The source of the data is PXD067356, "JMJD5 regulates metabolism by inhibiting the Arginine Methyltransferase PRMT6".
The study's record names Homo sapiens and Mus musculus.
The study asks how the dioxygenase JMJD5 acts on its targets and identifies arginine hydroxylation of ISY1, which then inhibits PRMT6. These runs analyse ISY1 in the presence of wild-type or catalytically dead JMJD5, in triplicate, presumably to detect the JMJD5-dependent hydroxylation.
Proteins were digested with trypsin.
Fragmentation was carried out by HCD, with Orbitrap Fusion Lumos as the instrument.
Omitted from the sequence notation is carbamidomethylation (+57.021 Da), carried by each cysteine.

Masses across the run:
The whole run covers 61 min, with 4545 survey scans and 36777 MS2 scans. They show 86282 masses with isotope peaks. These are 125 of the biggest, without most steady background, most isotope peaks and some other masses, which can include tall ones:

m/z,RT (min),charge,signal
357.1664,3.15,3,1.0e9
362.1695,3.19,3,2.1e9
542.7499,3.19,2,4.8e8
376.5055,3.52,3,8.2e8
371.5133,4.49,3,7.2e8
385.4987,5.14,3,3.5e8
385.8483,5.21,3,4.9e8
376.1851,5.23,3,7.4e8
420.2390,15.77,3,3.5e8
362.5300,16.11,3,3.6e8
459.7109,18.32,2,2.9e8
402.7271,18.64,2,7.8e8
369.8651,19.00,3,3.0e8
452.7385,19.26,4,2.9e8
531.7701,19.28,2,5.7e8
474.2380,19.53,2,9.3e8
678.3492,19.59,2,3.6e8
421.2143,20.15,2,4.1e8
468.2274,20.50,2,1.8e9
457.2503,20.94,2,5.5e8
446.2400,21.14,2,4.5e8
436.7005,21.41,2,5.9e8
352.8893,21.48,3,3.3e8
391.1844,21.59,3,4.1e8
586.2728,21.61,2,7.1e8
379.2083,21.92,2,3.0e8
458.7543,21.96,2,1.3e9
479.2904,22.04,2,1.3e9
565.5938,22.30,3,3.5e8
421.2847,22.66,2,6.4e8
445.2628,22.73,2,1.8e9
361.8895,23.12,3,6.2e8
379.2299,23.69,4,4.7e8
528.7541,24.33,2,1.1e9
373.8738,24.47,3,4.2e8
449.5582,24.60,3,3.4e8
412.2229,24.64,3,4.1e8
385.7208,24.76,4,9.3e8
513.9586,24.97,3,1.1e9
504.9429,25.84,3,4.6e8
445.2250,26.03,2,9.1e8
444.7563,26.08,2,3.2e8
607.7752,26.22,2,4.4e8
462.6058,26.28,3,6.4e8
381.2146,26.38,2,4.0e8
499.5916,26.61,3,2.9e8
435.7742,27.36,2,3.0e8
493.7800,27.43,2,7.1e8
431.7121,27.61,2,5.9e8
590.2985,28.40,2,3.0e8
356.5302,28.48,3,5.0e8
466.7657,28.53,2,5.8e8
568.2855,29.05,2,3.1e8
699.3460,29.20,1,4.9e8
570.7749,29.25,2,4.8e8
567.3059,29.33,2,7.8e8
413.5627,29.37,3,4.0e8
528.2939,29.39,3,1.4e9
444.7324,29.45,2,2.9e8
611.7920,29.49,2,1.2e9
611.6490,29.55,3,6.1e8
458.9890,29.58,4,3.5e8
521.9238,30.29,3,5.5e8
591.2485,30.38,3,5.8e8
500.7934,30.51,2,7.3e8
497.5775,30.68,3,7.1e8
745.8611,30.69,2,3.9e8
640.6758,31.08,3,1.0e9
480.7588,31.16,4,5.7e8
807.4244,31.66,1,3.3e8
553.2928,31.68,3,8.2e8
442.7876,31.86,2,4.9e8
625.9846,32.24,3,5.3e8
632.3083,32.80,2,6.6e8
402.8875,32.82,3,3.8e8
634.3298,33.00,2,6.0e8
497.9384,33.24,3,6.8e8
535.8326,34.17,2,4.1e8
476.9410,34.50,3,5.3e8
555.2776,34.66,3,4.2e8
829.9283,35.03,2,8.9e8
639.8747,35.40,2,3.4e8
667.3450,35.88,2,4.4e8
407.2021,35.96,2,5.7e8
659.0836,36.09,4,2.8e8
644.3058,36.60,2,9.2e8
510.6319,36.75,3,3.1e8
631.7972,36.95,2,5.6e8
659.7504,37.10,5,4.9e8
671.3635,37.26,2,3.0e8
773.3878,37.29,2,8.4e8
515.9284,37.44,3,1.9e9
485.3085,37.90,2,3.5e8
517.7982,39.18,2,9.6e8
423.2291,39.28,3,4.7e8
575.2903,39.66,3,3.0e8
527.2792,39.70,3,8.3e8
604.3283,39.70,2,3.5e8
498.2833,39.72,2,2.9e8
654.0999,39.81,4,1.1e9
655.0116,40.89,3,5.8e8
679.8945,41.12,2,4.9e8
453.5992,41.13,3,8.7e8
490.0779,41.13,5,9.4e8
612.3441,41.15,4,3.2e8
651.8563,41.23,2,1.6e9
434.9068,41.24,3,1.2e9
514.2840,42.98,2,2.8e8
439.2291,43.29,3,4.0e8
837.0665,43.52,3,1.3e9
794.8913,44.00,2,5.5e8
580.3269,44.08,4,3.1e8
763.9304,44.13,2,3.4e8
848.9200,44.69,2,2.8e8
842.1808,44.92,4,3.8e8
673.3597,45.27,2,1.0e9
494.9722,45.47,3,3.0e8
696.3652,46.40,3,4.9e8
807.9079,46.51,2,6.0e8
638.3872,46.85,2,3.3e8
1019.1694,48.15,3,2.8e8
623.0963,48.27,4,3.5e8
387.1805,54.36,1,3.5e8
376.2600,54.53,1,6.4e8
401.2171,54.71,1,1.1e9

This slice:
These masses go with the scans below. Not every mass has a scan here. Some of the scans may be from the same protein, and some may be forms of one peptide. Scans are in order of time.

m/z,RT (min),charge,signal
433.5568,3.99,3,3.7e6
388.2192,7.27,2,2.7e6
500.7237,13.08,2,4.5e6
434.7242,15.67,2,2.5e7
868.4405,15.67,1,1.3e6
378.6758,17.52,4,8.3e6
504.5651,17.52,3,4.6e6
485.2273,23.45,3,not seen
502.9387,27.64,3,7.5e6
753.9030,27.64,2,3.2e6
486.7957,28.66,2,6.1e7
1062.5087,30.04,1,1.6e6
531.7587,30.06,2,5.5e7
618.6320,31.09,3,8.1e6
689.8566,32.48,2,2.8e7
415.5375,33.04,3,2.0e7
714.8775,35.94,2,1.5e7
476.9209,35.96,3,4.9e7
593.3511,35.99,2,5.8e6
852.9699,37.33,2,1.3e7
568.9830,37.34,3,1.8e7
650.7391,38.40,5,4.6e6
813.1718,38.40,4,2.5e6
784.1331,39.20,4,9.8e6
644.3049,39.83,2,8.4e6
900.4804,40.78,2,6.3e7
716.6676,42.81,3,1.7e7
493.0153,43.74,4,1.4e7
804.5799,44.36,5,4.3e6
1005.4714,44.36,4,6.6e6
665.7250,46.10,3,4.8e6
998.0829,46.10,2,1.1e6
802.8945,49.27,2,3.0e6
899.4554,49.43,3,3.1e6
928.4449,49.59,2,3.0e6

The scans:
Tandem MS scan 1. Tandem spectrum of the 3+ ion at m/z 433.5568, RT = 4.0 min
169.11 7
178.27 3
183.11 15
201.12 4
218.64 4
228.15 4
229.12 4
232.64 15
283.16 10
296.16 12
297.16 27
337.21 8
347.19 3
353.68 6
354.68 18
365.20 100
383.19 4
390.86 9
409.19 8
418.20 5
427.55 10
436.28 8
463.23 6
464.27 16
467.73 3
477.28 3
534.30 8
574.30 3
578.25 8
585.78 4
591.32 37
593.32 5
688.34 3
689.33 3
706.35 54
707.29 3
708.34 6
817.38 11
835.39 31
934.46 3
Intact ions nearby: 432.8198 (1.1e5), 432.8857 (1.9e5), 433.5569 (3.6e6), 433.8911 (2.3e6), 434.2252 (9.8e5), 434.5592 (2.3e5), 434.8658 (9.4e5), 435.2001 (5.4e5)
Fragment matches: 183.11 is b3++, 201.12 is internal VE-CO, 228.15 is b2, 229.12 is internal VE, 232.64 is b4++, 296.16 is y6++, 297.16 is b5++, 337.21 is a3, 347.19 is b3-H2O, 353.68 is y7++, 354.68 is b6++, 365.20 is b3, 383.19 is b7++, 409.19 is y8-H2O++, 418.20 is y8++, 427.55 is p-H2O+++, 436.28 is a4, 464.27 is b4, 467.73 is y9++, 477.28 is y4, 534.30 is y5, 574.30 is y6-NH3, 591.32 is y6, 593.32 is b5, 688.34 is y7-H2O, 689.33 is y7-NH3, 706.35 is y7, 708.34 is b6, 817.38 is y8-H2O, 835.39 is y8, 934.46 is y9
Putative peptide: RAHVEDGGSRSK
Probability correct: 0.99

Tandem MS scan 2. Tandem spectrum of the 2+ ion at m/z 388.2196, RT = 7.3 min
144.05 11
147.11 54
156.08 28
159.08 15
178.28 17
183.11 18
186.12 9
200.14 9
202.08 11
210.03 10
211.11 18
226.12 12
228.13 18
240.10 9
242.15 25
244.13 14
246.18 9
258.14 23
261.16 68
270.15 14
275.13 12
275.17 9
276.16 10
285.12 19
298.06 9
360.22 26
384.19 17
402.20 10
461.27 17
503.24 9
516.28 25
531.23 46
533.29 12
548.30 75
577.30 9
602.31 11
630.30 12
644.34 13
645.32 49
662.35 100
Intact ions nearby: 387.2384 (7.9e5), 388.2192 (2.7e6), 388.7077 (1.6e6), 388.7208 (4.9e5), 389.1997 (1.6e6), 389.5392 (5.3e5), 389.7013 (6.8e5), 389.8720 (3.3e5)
Fragment matches: 147.11 is y1, 200.14 is a2, 202.08 is internal NS, 211.11 is b2-NH3, 228.13 is b2, 244.13 is y2-NH3, 261.16 is y2, 360.22 is y3, 402.20 is internal NSTV, 461.27 is y4, 548.30 is y5, 644.34 is y6-H2O, 645.32 is y6-NH3, 662.35 is y6
Putative peptide: INSTVNK
Probability correct: 0.99

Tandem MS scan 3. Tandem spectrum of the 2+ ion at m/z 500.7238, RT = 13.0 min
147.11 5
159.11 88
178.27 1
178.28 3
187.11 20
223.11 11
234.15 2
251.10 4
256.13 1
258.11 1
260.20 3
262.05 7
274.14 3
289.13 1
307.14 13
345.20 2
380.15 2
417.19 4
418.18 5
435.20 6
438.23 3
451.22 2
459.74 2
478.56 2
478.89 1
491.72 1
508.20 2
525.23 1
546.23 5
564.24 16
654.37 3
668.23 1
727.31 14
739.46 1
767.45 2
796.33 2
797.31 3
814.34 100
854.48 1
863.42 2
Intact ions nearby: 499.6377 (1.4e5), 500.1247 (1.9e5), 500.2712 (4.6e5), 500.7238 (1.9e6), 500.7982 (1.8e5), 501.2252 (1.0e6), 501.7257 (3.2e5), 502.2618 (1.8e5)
Fragment matches: 147.11 is y1, 159.11 is a2, 187.11 is b2, 223.11 is internal SY-CO, 251.10 is internal SY, 256.13 is b3-H2O, 258.11 is internal EQ, 274.14 is b3, 289.13 is y2-H2O, 307.14 is y2, 380.15 is internal SYE, 417.19 is y3-H2O, 418.18 is y3-NH3, 435.20 is y3, 491.72 is p-H2O++, 508.20 is internal SYEQ, 546.23 is y4-H2O, 564.24 is y4, 727.31 is y5, 796.33 is y6-H2O, 797.31 is y6-NH3, 814.34 is y6
Putative peptide: SVSYEQCK
Probability correct: 0.99

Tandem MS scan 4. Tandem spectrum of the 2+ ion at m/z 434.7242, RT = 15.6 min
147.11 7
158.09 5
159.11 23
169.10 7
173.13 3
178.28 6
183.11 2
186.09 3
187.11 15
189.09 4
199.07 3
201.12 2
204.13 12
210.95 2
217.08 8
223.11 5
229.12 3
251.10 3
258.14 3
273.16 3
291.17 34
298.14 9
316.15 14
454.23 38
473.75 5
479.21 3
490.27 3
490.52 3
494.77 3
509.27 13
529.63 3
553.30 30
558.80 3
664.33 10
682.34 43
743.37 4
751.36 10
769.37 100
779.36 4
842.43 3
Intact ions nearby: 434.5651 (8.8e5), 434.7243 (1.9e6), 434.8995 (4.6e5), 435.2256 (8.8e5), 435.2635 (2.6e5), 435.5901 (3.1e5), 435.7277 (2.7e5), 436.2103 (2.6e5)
Fragment matches: 147.11 is y1, 159.11 is a2, 169.10 is b2-H2O, 187.11 is b2, 189.09 is internal SE-CO, 199.07 is internal SE-H2O, 201.12 is internal EV-CO, 204.13 is y2, 217.08 is internal SE, 223.11 is internal YS-CO, 229.12 is internal EV, 251.10 is internal YS, 273.16 is y3-H2O, 291.17 is y3, 298.14 is b3-H2O, 316.15 is b3, 454.23 is y4, 479.21 is internal SEVY, 553.30 is y5, 664.33 is y6-H2O, 682.34 is y6, 751.36 is y7-H2O, 769.37 is y7
Putative peptide: VSEVYSGK
Probability correct: 0.99

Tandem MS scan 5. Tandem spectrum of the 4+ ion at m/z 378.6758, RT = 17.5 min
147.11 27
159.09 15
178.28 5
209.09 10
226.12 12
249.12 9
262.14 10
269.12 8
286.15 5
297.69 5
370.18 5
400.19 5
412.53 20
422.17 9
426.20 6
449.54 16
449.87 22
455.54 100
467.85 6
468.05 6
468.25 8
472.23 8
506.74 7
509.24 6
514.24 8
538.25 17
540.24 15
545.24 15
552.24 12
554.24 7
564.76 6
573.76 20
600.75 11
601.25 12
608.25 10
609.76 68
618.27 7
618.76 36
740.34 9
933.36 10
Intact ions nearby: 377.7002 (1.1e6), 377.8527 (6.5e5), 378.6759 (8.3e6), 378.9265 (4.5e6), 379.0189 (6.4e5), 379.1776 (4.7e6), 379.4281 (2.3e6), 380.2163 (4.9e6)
Fragment matches: 147.11 is y1, 159.09 is immonium W, 249.12 is a2, 262.14 is y2, 400.19 is internal ERGG, 412.53 is y10+++, 422.17 is y3, 426.20 is y6++, 455.54 is y11+++, 472.23 is b4-H2O, 540.24 is y9++, 608.25 is y4
Putative peptide: FERGGNSRWCDK
Probability correct: 0.99

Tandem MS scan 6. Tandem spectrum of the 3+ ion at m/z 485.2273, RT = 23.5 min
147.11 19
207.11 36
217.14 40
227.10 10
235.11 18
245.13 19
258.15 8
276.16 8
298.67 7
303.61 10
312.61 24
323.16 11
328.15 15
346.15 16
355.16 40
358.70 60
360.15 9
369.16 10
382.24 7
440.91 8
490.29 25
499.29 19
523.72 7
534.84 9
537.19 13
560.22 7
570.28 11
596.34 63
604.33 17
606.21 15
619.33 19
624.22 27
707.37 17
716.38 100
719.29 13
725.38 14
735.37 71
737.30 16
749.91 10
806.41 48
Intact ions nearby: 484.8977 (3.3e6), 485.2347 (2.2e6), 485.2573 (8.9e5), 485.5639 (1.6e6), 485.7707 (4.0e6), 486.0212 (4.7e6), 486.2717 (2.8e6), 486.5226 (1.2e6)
Fragment matches: 147.11 is y1, 227.10 is internal PE, 258.15 is y2-H2O, 276.16 is y2, 303.61 is b5-H2O++, 312.61 is b5++, 328.15 is internal PET, 358.70 is y6++, 360.15 is b6-H2O++, 369.16 is b6++, 490.29 is y4, 523.72 is b9-H2O++, 537.19 is b4, 560.22 is b5-CH4SO, 570.28 is internal PETLE, 606.21 is b5-H2O, 619.33 is y5, 624.22 is b5, 716.38 is y6, 719.29 is b6-H2O, 737.30 is b6
Putative peptide: DM[+15.9949]HHSLPETLEK picked at isotope +1
Probability correct: 0.75
Other contenders: DMHH[+15.9949]SLPETLEK picked at isotope +1 0.10; DMH[+15.9949]HSLPETLEK picked at isotope +1 0.05

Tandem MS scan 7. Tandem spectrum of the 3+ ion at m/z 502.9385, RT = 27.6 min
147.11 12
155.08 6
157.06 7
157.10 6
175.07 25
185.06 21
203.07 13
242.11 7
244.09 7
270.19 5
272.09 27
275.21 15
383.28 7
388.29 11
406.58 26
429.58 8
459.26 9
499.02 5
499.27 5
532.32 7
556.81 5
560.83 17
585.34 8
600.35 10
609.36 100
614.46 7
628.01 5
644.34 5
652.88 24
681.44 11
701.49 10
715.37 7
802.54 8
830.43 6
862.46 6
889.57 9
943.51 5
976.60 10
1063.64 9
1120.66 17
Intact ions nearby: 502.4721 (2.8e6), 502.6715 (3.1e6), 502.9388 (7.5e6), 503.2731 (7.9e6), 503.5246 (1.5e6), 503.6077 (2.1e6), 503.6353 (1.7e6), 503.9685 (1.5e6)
Fragment matches: 147.11 is y1, 155.08 is internal PG, 175.07 is a2, 185.06 is b2-H2O, 203.07 is b2, 242.11 is internal SPG, 272.09 is b3-H2O, 275.21 is y2, 388.29 is y3, 406.58 is y12+++, 532.32 is y10++, 560.83 is y11++, 600.35 is y12-H2O++, 609.36 is y12++, 614.46 is y5, 652.88 is y13++, 701.49 is y6, 802.54 is y7, 889.57 is y8, 976.60 is y9, 1063.64 is y10, 1120.66 is y11
Putative peptide: DSSPGSSSTSLLIKK
Probability correct: 0.99
Probable second peptide in the scan: IAGRAVLIAGQPGTGK (3+, m/z 503.64): 459.26 is y5, 644.34 is y7, 681.44 is b7, 715.37 is y8

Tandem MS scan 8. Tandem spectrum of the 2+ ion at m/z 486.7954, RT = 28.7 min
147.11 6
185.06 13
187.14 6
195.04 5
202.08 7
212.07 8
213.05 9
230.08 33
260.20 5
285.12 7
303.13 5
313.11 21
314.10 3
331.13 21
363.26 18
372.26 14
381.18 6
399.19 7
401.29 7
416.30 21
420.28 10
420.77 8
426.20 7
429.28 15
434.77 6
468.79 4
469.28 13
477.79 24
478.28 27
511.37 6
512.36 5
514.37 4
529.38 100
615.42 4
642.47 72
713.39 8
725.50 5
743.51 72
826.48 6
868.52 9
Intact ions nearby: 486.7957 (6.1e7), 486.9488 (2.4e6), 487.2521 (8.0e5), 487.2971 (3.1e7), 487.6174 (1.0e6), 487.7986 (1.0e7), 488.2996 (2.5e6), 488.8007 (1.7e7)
Fragment matches: 147.11 is y1, 202.08 is a2, 212.07 is b2-H2O, 213.05 is b2-NH3, 230.08 is b2, 260.20 is y2, 303.13 is a3, 313.11 is b3-H2O, 314.10 is b3-NH3, 331.13 is b3, 363.26 is y6-H2O++, 372.26 is y6++, 416.30 is y3, 420.28 is y7-H2O++, 420.77 is y7-NH3++, 426.20 is b4-H2O, 429.28 is y7++, 477.79 is p-H2O++, 478.28 is p-NH3++, 511.37 is y4-H2O, 512.36 is y4-NH3, 529.38 is y4, 642.47 is y5, 713.39 is b6, 725.50 is y6-H2O, 743.51 is y6, 826.48 is b7
Putative peptide: DNTIIRLK
Probability correct: 0.99

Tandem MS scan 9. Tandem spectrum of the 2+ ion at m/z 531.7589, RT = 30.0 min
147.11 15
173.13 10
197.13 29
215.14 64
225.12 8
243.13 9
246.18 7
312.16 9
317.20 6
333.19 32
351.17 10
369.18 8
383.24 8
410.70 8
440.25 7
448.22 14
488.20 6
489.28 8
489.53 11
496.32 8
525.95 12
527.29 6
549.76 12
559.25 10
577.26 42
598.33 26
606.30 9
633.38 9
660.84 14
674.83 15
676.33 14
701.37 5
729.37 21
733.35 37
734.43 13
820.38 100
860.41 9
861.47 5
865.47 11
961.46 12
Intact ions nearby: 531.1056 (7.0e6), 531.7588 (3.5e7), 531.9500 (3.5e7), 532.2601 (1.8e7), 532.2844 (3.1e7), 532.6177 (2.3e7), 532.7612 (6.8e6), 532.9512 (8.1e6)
Fragment matches: 147.11 is y1, 215.14 is a2, 225.12 is b2-H2O, 243.13 is b2, 312.16 is b3-H2O, 333.19 is y2, 369.18 is b4-H2O, 410.70 is y7++, 448.22 is y3, 559.25 is y4-H2O, 577.26 is y4, 676.33 is y5, 733.35 is y6, 820.38 is y7
Putative peptide: EISGVEDWK
Probability correct: 0.99
Probable second peptide in the scan: ERLQAMMTHLHVK (3+, m/z 531.95): 246.18 is y2, 383.24 is y3, 496.32 is y4, 527.29 is b4, 598.33 is b5, 633.38 is y5, 729.37 is b6, 734.43 is y6, 860.41 is b7, 865.47 is y7, 961.46 is b8

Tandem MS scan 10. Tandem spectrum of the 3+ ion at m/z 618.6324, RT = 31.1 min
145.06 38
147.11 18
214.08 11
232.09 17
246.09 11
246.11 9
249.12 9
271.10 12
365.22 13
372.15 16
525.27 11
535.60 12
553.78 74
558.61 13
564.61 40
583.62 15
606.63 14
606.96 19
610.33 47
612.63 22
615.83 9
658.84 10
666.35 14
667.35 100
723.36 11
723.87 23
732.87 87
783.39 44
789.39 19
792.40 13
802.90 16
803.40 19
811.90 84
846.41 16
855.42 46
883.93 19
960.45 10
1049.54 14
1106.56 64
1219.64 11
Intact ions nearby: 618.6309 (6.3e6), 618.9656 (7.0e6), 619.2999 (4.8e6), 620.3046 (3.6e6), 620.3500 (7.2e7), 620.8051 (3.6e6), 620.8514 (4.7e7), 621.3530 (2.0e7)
Fragment matches: 145.06 is b2, 147.11 is y1, 214.08 is b3-H2O, 232.09 is b3, 246.09 is internal MN, 246.11 is internal SGT, 271.10 is b4-H2O, 372.15 is b5-H2O, 525.27 is y9++, 553.78 is y10++, 610.33 is y11++, 612.63 is p-H2O+++, 658.84 is y12-NH3++, 667.35 is y12++, 723.87 is y13-H2O++, 732.87 is y13++, 783.39 is y14++, 792.40 is y6, 802.90 is y15-H2O++, 803.40 is y15-H2O++ iso1, 811.90 is y15++, 846.41 is y16-H2O++, 855.42 is y16++, 883.93 is y17++, 1049.54 is y9, 1106.56 is y10, 1219.64 is y11
Putative peptide: SGSGTMNLGGSLTRQMEK
Probability correct: 0.99

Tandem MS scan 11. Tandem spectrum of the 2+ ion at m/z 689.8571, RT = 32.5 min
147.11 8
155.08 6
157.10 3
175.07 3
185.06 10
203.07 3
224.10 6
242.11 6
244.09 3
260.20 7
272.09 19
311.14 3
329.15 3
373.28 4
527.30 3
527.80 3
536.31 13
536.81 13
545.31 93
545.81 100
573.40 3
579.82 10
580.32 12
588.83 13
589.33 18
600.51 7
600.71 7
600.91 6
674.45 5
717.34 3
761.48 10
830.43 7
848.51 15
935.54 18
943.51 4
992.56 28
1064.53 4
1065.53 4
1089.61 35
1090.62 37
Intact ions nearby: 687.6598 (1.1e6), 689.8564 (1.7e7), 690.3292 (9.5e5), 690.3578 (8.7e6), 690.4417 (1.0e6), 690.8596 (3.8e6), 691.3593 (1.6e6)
Against scan 7, the neutral mass is about 128.09 Da lighter. The peaks in common include that scan's b2 and y1. Shifted by that mass: scan 7's y3 to 260.20 (y2 here), y6 to 573.40 (y5 here), y7 to 674.45 (y6 here), y8 to 761.48 (y7 here), y9 to 848.51 (y8 here).
Fragment matches: 147.11 is y1, 155.08 is internal PG, 175.07 is a2, 185.06 is b2-H2O, 203.07 is b2, 224.10 is internal SPG-H2O, 242.11 is internal SPG, 260.20 is y2, 272.09 is b3-H2O, 329.15 is internal SSPG, 373.28 is y3, 536.31 is y11-H2O++, 536.81 is y11-H2O++ iso1, 545.31 is y11++, 545.81 is y11++ iso1, 573.40 is y5, 579.82 is y12-H2O++, 580.32 is y12-H2O++ iso1, 588.83 is y12++, 589.33 is y12++ iso1, 674.45 is y6, 761.48 is y7, 848.51 is y8, 935.54 is y9, 992.56 is y10, 1089.61 is y11, 1090.62 is y11 iso1
Putative peptide: DSSPGSSSTSLLIK
Probability correct: 0.99

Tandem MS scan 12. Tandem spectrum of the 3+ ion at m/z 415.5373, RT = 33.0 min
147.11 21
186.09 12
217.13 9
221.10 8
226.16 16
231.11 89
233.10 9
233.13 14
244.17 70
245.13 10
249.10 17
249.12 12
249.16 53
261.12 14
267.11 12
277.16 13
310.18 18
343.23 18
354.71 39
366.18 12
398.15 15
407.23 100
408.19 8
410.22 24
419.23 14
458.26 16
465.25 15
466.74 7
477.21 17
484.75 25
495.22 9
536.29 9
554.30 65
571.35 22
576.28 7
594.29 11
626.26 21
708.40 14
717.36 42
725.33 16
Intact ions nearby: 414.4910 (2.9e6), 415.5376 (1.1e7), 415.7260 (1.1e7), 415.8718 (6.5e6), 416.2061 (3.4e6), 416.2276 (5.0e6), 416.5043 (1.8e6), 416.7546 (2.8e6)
Fragment matches: 147.11 is y1, 226.16 is y2-H2O, 244.17 is y2, 249.12 is a2, 343.23 is y3, 354.71 is y6++, 366.18 is internal HID, 398.15 is internal MEH, 410.22 is y7-H2O++, 419.23 is y7++, 458.26 is y4, 465.25 is internal HIDV, 484.75 is y8++, 495.22 is internal EHID, 571.35 is y5, 708.40 is y6
Putative peptide: EFMEHIDVPK
Probability correct: 0.99

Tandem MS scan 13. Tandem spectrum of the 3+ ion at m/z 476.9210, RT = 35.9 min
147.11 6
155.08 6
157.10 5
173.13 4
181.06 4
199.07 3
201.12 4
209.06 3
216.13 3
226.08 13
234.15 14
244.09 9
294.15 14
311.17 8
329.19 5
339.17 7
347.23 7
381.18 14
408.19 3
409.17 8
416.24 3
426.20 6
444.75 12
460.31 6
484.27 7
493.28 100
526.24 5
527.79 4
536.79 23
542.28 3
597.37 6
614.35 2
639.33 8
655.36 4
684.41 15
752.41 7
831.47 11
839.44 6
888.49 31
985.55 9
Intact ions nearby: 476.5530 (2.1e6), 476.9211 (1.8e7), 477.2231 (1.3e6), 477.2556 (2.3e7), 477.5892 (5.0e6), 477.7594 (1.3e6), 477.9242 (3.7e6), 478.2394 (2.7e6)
Fragment matches: 147.11 is y1, 155.08 is internal PG, 173.13 is internal LS-CO, 201.12 is internal LS, 216.13 is y2-H2O, 226.08 is b2-H2O, 234.15 is y2, 244.09 is b2, 339.17 is b3-H2O, 347.23 is y3, 416.24 is y7++, 426.20 is b4-H2O, 444.75 is y8++, 460.31 is y4, 484.27 is y9-H2O++, 493.28 is y9++, 526.24 is internal PGFSH, 527.79 is y10-H2O++, 536.79 is y10++, 597.37 is y5, 639.33 is internal PGFSHL, 684.41 is y6, 831.47 is y7, 888.49 is y8, 985.55 is y9
Putative peptide: ENLSPGFSHLLSK
Probability correct: 0.99

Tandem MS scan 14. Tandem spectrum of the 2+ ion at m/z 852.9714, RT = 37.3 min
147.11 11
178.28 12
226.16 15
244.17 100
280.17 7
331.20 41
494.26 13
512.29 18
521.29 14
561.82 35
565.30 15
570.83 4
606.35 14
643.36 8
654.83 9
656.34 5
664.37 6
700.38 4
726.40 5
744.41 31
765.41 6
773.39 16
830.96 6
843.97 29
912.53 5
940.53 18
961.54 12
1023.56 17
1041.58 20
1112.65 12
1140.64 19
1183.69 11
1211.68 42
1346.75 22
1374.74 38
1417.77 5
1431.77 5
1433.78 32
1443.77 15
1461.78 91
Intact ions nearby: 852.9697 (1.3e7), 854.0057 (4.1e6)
Fragment matches: 147.11 is y1, 226.16 is y2-H2O, 244.17 is y2, 331.20 is y3, 494.26 is y4, 512.29 is b9-H2O++, 521.29 is b9++, 561.82 is b10-H2O++, 565.30 is y5, 570.83 is b10++, 606.35 is b11++, 643.36 is b5, 664.37 is y6, 726.40 is b6-H2O, 744.41 is b6, 765.41 is y7, 843.97 is p-H2O++, 912.53 is a8, 940.53 is b8, 961.54 is y9, 1023.56 is b9-H2O, 1041.58 is b9, 1112.65 is a10, 1140.64 is b10, 1183.69 is a11, 1211.68 is b11, 1346.75 is a12, 1374.74 is b12, 1433.78 is a13, 1443.77 is b13-H2O, 1461.78 is b13
Putative peptide: REIMLTPVTVAYSPK
Probability correct: 0.99

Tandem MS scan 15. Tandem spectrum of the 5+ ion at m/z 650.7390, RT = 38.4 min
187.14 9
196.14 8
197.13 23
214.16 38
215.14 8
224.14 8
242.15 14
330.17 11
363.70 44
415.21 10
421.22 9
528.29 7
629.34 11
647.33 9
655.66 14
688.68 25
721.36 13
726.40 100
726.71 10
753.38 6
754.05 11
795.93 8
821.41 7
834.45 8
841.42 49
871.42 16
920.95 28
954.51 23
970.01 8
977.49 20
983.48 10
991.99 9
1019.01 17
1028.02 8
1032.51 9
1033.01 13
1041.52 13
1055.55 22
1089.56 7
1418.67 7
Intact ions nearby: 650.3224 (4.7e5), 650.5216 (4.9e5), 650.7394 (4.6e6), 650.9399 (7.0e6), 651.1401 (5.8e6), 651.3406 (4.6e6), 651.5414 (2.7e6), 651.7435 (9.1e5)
Fragment matches: 187.14 is internal LT-CO, 197.13 is internal LT-H2O, 214.16 is a2, 215.14 is internal LT, 224.14 is b2-H2O, 242.15 is b2, 330.17 is internal TLD, 363.70 is y6++, 415.21 is y3, 421.22 is y7++, 528.29 is y4, 629.34 is y5, 647.33 is p-NH3^5, 721.36 is b6-NH3, 726.40 is y6, 795.93 is y14++, 821.41 is b15-H2O++, 834.45 is b7-NH3, 841.42 is y7, 954.51 is y8, 970.01 is y17++, 983.48 is b18-NH3++, 991.99 is b18++, 1032.51 is b19-H2O++, 1033.01 is b19-NH3++, 1041.52 is b19++, 1055.55 is y9, 1089.56 is b20-NH3++
Putative peptide: QLPERNLTSASNPNHPPEVLTLDPTLHMK
Probability correct: 0.90

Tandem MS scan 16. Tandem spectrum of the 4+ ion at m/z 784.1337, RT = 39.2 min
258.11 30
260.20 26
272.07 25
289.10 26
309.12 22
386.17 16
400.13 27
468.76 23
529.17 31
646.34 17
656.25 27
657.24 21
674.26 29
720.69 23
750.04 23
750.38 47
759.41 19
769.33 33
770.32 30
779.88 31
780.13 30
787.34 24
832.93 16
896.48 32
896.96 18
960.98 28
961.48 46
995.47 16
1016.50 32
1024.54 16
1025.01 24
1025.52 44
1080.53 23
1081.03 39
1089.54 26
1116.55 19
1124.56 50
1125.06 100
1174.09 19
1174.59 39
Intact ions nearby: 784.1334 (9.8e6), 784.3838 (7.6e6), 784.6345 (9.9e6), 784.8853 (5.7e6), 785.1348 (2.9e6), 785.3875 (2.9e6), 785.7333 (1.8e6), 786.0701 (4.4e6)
Fragment matches: 258.11 is internal QE, 260.20 is y2, 272.07 is b2-NH3, 289.10 is b2, 386.17 is internal QEQ, 400.13 is b3-NH3, 529.17 is b4-NH3, 646.34 is y5, 656.25 is b5-H2O, 674.26 is b5, 750.04 is y18+++, 750.38 is y12-NH3++, 769.33 is b6-H2O, 779.88 is p-NH3++++, 780.13 is p-NH3++++ iso1, 787.34 is b6, 896.48 is y7, 960.98 is y15++, 961.48 is y15++ iso1, 1016.50 is y16-NH3++, 1024.54 is y8, 1025.01 is y16++, 1025.52 is y16++ iso1, 1080.53 is y17-NH3++, 1081.03 is y17-NH3++ iso1, 1124.56 is y18++, 1125.06 is y18++ iso1, 1174.09 is y19++, 1174.59 is y19++ iso1
Putative peptide: QCQEQIVAQQEQFHNQIQHIQEEIK
Probability correct: 0.90

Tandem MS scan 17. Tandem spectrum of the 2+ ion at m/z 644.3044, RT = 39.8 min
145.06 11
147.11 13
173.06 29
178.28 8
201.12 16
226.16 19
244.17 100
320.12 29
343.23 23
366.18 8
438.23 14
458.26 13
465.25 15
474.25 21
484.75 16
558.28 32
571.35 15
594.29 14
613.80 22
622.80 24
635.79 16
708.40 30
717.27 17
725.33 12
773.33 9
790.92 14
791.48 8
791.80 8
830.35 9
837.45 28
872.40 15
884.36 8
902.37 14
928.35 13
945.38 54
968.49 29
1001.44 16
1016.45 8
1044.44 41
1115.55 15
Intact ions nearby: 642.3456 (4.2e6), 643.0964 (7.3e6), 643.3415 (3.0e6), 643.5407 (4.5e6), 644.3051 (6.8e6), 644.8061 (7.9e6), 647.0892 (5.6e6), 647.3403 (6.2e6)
Relative to scan 12, the neutral mass is about 43.00 Da heavier. The peaks in common include scan 12's y1, y2, y3, y4, y5, y6 and y8++.
Fragment matches: 145.06 is a1, 147.11 is y1, 173.06 is b1, 226.16 is y2-H2O, 244.17 is y2, 320.12 is b2, 343.23 is y3, 366.18 is internal HID, 458.26 is y4, 465.25 is internal HIDV, 484.75 is y8++, 558.28 is y9++, 571.35 is y5, 635.79 is p-NH3++, 708.40 is y6, 717.27 is b5, 830.35 is b6, 837.45 is y7, 945.38 is b7, 968.49 is y8, 1016.45 is a8, 1044.44 is b8, 1115.55 is y9
Putative peptide: [+43.0058]-EFMEHIDVPK
Probability correct: 0.90

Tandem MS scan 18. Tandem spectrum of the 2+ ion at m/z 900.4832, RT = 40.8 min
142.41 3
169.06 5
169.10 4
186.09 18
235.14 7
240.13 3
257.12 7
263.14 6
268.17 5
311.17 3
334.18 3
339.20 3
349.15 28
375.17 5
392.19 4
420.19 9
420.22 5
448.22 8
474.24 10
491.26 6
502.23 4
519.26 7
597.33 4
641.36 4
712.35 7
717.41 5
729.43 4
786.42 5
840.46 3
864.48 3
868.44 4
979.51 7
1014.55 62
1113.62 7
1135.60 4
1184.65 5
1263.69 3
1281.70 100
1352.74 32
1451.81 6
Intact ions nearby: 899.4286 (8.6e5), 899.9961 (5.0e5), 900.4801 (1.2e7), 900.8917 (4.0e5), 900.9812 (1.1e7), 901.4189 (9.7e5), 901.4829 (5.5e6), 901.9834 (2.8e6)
Fragment matches: 169.06 is b2-NH3, 169.10 is internal AP, 186.09 is b2, 235.14 is internal YV-CO, 240.13 is internal APA, 263.14 is internal YV, 268.17 is internal VAP, 334.18 is internal YVA, 339.20 is internal VAPA, 349.15 is b3, 420.22 is a4, 448.22 is b4, 491.26 is a5, 502.23 is b5-NH3, 519.26 is b5, 597.33 is internal PAESLV, 641.36 is y13++, 717.41 is y7, 786.42 is b8, 1014.55 is y10, 1113.62 is y11, 1184.65 is y12, 1263.69 is y13-H2O, 1281.70 is y13, 1352.74 is y14, 1451.81 is y15
Putative peptide: GQYVAPAVPAESLVDGVK
Probability correct: 0.90

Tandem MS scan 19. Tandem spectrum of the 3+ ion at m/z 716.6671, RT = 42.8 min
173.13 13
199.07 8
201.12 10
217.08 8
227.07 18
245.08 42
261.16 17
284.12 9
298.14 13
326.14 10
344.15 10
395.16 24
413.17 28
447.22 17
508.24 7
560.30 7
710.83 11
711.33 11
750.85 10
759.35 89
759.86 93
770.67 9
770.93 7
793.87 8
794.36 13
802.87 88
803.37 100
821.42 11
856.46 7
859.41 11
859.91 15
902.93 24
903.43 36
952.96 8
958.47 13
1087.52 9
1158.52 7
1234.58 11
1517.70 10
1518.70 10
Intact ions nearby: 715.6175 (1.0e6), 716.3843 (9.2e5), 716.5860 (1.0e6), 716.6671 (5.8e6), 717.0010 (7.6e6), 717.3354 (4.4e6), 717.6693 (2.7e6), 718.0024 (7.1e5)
Fragment matches: 173.13 is internal SI-CO, 201.12 is internal SI, 217.08 is a2, 227.07 is b2-H2O, 245.08 is b2, 261.16 is y2, 284.12 is internal PGE, 326.14 is b3-H2O, 344.15 is b3, 413.17 is b4-H2O, 447.22 is y4, 560.30 is y5, 710.83 is y12++, 711.33 is y12++ iso1, 750.85 is y13-NH3++, 759.35 is y13++, 759.86 is y13++ iso1, 793.87 is y14-H2O++, 794.36 is y14-NH3++, 802.87 is y14++, 803.37 is y14++ iso1, 821.42 is y7, 859.41 is y15++, 859.91 is y15++ iso1, 902.93 is y16++, 903.43 is y16++ iso1, 958.47 is y8, 1087.52 is y9, 1234.58 is y10, 1517.70 is y13, 1518.70 is y13 iso1
Putative peptide: EDVSISPGEFEHNFLGENK
Probability correct: 0.99

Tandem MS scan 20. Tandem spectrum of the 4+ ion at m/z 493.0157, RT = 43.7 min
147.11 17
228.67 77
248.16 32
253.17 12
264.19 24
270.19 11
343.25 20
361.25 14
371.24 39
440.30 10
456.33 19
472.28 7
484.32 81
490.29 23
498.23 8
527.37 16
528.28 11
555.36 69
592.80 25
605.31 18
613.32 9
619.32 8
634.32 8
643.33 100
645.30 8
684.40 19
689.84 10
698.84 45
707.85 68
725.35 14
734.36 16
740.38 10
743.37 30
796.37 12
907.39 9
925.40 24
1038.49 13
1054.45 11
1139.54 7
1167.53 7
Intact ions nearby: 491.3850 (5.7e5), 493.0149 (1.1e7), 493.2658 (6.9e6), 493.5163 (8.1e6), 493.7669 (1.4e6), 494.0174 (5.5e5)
Fragment matches: 147.11 is y1, 248.16 is y2, 253.17 is b2-NH3, 270.19 is b2, 343.25 is a3, 361.25 is y3, 371.24 is b3, 456.33 is a4, 472.28 is y4-H2O, 484.32 is b4, 490.29 is y4, 527.37 is a5, 528.28 is y8++, 555.36 is b5, 592.80 is y9++, 605.31 is y5, 619.32 is y15+++, 634.32 is y10-H2O++, 643.33 is y10++, 684.40 is b6, 698.84 is y11-H2O++, 707.85 is y11++, 740.38 is b12++, 743.37 is y12++
Putative peptide: IRTLAETERFFDELTK
Probability correct: 0.99

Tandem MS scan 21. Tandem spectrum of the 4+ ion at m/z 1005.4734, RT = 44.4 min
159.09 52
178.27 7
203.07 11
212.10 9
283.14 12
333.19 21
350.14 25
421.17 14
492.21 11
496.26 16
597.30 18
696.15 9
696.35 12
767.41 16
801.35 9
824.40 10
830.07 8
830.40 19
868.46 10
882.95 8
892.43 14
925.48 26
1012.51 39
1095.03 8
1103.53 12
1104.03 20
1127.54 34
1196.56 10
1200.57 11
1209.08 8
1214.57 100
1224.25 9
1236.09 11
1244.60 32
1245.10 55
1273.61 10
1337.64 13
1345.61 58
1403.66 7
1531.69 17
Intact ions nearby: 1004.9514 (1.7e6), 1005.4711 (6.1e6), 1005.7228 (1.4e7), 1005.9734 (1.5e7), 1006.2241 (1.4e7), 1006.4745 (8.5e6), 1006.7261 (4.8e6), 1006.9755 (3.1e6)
Fragment matches: 159.09 is immonium W, 203.07 is b2, 212.10 is internal PN, 283.14 is internal PNA, 333.19 is y2, 350.14 is b3, 421.17 is b4, 492.21 is b5, 496.26 is y3, 597.30 is y4, 767.41 is y6, 801.35 is b8, 830.07 is b23+++, 830.40 is b23+++ iso1, 868.46 is y7, 925.48 is y8, 1012.51 is y9, 1095.03 is b20-NH3++, 1103.53 is b20++, 1104.03 is b20++ iso1, 1127.54 is y10, 1196.56 is y11-H2O, 1200.57 is b22-NH3++, 1209.08 is b22++, 1214.57 is y11, 1236.09 is b23-NH3++, 1244.60 is b23++, 1245.10 is b23++ iso1, 1337.64 is b24++, 1345.61 is y12, 1531.69 is y13
Putative peptide: SDFAAATHPRAFYLSKPDETPNAWMSDSGTGLTYWK
Probability correct: 0.99

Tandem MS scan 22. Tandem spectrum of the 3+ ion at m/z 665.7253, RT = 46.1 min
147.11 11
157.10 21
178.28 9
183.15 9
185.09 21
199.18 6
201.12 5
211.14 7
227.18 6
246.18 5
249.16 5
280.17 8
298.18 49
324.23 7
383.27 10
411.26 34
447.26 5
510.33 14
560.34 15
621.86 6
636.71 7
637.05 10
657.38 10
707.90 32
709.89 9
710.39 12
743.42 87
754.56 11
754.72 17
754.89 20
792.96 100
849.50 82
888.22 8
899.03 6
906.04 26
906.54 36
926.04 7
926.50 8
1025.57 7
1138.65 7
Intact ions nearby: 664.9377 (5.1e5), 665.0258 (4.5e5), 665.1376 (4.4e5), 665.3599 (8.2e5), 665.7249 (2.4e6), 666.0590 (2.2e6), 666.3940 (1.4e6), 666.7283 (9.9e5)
Fragment matches: 147.11 is y1, 157.10 is a2, 183.15 is internal PI-CO, 185.09 is b2, 199.18 is internal IL-CO, 201.12 is internal IS, 211.14 is internal PI, 227.18 is internal IL, 246.18 is y2, 280.17 is b3-H2O, 298.18 is b3, 324.23 is internal PIL, 383.27 is a4, 411.26 is b4, 447.26 is y4, 510.33 is b5, 560.34 is y5, 621.86 is y12++, 636.71 is y19+++, 637.05 is y19+++ iso1, 657.38 is y13++, 707.90 is y14++, 743.42 is y15++, 792.96 is y16++, 849.50 is y17++, 906.04 is y18++, 906.54 is y18++ iso1
Putative peptide: SPILVATAVAARGLDISNVK
Probability correct: 0.99

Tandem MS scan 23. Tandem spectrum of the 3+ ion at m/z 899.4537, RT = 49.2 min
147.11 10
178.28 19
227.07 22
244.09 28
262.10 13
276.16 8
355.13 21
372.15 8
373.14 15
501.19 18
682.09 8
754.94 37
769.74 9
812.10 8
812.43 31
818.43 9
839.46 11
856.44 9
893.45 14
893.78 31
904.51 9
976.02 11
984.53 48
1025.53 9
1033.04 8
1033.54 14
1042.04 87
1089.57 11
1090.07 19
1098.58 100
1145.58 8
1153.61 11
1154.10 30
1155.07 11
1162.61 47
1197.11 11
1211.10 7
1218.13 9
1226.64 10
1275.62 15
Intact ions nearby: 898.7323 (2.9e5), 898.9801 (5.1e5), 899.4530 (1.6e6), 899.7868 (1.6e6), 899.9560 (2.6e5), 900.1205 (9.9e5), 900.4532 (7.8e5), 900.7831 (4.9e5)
Fragment matches: 147.11 is y1, 227.07 is b2-H2O, 244.09 is internal DQ, 276.16 is y2, 355.13 is b3-H2O, 372.15 is internal DQQ, 373.14 is b3, 501.19 is b4, 754.94 is y12++, 839.46 is y7, 856.44 is y21+++, 893.45 is p-H2O+++, 893.78 is p-NH3+++, 904.51 is y15++, 976.02 is y16-NH3++, 984.53 is y16++, 1033.04 is y17-H2O++, 1033.54 is y17-NH3++, 1042.04 is y17++, 1089.57 is y18-H2O++, 1090.07 is y18-NH3++, 1098.58 is y18++, 1153.61 is y19-H2O++, 1154.10 is y19-NH3++, 1162.61 is y19++, 1211.10 is b20++, 1218.13 is y20-NH3++, 1226.64 is y20++, 1275.62 is b21++
Putative peptide: [+42.0106]-SDQQLDCALDLMRRLPPQQIEK
Probability correct: 0.90

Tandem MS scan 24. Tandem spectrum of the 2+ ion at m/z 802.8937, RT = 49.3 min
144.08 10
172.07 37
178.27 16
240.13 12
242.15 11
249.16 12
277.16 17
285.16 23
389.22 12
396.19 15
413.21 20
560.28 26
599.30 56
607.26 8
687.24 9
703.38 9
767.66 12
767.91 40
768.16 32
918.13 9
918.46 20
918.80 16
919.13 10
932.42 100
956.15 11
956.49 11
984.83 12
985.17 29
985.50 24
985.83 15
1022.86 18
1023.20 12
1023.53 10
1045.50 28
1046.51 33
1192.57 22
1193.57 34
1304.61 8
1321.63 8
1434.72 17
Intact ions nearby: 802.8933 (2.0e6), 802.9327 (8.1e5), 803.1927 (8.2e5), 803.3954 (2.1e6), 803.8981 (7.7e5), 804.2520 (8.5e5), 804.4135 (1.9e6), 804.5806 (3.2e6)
Fragment matches: 144.08 is a1, 172.07 is b1, 285.16 is b2, 389.22 is internal LQF, 396.19 is b3-NH3, 413.21 is b3, 560.28 is b4, 607.26 is y5, 932.42 is y8, 1045.50 is y9, 1046.51 is y9 iso1, 1192.57 is y10
Putative peptide: [+43.0058]-QLQFLPLDDSEEK
Probability correct: 0.90

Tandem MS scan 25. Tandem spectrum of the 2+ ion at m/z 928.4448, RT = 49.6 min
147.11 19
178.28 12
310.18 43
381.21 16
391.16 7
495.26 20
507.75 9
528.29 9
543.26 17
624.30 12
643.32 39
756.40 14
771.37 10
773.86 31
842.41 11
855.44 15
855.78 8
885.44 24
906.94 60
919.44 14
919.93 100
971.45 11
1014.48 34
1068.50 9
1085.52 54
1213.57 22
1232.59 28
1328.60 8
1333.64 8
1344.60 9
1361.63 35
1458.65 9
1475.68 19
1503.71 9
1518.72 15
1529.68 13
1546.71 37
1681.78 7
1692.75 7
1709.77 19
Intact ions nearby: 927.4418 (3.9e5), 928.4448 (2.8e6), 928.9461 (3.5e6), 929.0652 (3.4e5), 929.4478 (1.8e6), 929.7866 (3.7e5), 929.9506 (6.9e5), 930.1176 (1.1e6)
Fragment matches: 147.11 is y1, 310.18 is y2, 381.21 is y3, 391.16 is internal FEN, 495.26 is y4, 507.75 is b8++, 528.29 is b4, 543.26 is b9++, 624.30 is y5, 643.32 is b5, 756.40 is b6, 771.37 is y6, 773.86 is b13++, 842.41 is y7, 885.44 is b7, 919.44 is p-H2O++, 919.93 is p-NH3++, 971.45 is y8, 1014.48 is b8, 1068.50 is b9-NH3, 1085.52 is b9, 1213.57 is y10, 1232.59 is b10, 1328.60 is y11, 1333.64 is a11, 1344.60 is b11-NH3, 1361.63 is b11, 1458.65 is b12-NH3, 1475.68 is b12, 1518.72 is a13, 1529.68 is b13-NH3, 1546.71 is b13, 1681.78 is a14, 1692.75 is b14-NH3, 1709.77 is b14
Putative peptide: [+43.0058]-SRLQDLEEAFENAYK
Probability correct: 0.60

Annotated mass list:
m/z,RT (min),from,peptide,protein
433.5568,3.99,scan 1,RAHVEDGGSRSK,MPHOSPH9
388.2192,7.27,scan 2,INSTVNK,C16orf87 (or a close relative)
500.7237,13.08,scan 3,SVSYEQCK,MPHOSPH9
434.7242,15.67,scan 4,VSEVYSGK,MPHOSPH9
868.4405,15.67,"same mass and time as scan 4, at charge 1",VSEVYSGK,MPHOSPH9
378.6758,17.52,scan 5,FERGGNSRWCDK,DDX3X (or a close relative)
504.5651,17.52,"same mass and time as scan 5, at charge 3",FERGGNSRWCDK,DDX3X (or a close relative)
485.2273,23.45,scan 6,DM[+15.9949]HHSLPETLEK picked at isotope +1 (site uncertain),MPHOSPH9
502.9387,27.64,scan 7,DSSPGSSSTSLLIKK,MPHOSPH9
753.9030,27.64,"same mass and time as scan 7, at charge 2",DSSPGSSSTSLLIKK,MPHOSPH9
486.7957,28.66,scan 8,DNTIIRLK,MPHOSPH9
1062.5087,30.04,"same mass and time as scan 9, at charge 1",EISGVEDWK,MPHOSPH9
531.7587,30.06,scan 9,EISGVEDWK,MPHOSPH9
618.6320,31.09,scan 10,SGSGTMNLGGSLTRQMEK,CAPZB
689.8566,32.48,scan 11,DSSPGSSSTSLLIK,MPHOSPH9
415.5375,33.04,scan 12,EFMEHIDVPK,MPHOSPH9
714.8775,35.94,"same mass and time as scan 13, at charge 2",ENLSPGFSHLLSK,MPHOSPH9
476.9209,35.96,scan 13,ENLSPGFSHLLSK,MPHOSPH9
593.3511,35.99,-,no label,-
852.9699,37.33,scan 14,REIMLTPVTVAYSPK,MPHOSPH9
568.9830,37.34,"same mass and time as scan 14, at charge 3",REIMLTPVTVAYSPK,MPHOSPH9
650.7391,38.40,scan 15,QLPERNLTSASNPNHPPEVLTLDPTLHMK,MPHOSPH9
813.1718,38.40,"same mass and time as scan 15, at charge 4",QLPERNLTSASNPNHPPEVLTLDPTLHMK,MPHOSPH9
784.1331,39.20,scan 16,QCQEQIVAQQEQFHNQIQHIQEEIK,MPHOSPH9
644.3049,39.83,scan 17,[+43.0058]-EFMEHIDVPK,MPHOSPH9
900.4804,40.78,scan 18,GQYVAPAVPAESLVDGVK,MPHOSPH9
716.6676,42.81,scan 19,EDVSISPGEFEHNFLGENK,MPHOSPH9
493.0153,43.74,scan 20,IRTLAETERFFDELTK,MPHOSPH9
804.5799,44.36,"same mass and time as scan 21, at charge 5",SDFAAATHPRAFYLSKPDETPNAWMSDSGTGLTYWK,MPHOSPH9
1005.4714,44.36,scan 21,SDFAAATHPRAFYLSKPDETPNAWMSDSGTGLTYWK,MPHOSPH9
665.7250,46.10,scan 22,SPILVATAVAARGLDISNVK,DDX3X (or a close relative)
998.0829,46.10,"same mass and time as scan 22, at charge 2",SPILVATAVAARGLDISNVK,DDX3X (or a close relative)
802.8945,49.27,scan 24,[+43.0058]-QLQFLPLDDSEEK,MPHOSPH9
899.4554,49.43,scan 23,[+42.0106]-SDQQLDCALDLMRRLPPQQIEK,CAPZB
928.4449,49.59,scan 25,[+43.0058]-SRLQDLEEAFENAYK (uncertain),"MPHOSPH9, if the peptide is right"

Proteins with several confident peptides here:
- Scans 1, 3, 4, 6, 7, 8, 9, 11, 12, 13, 14, 15, 16, 17, 18, 19, 20, 21 and 24: 18 peptides of M-phase phosphoprotein 9 (MPHOSPH9, Q99550). These scans cover residues 99-123, 217-244, 262-288, 308-319, 333-368, 373-384, 423-451, 629-637, 707-714, 872-886, 972-986, 991-1003, 1034-1046, 1084-1091 and 1108-1123 of its 1183 residues. Scan 25 may belong here too.
- Scans 5 and 22: 2 peptides of ATP-dependent RNA helicase DDX3X (DDX3X, O00571). These scans cover residues 119-130 and 492-511 of its 662 residues. Each could also come from a close relative.
- Scans 10 and 23: 2 peptides of F-actin-capping protein subunit beta (CAPZB, P47756). These scans cover residues 2-23 and 182-199 of its 272 residues.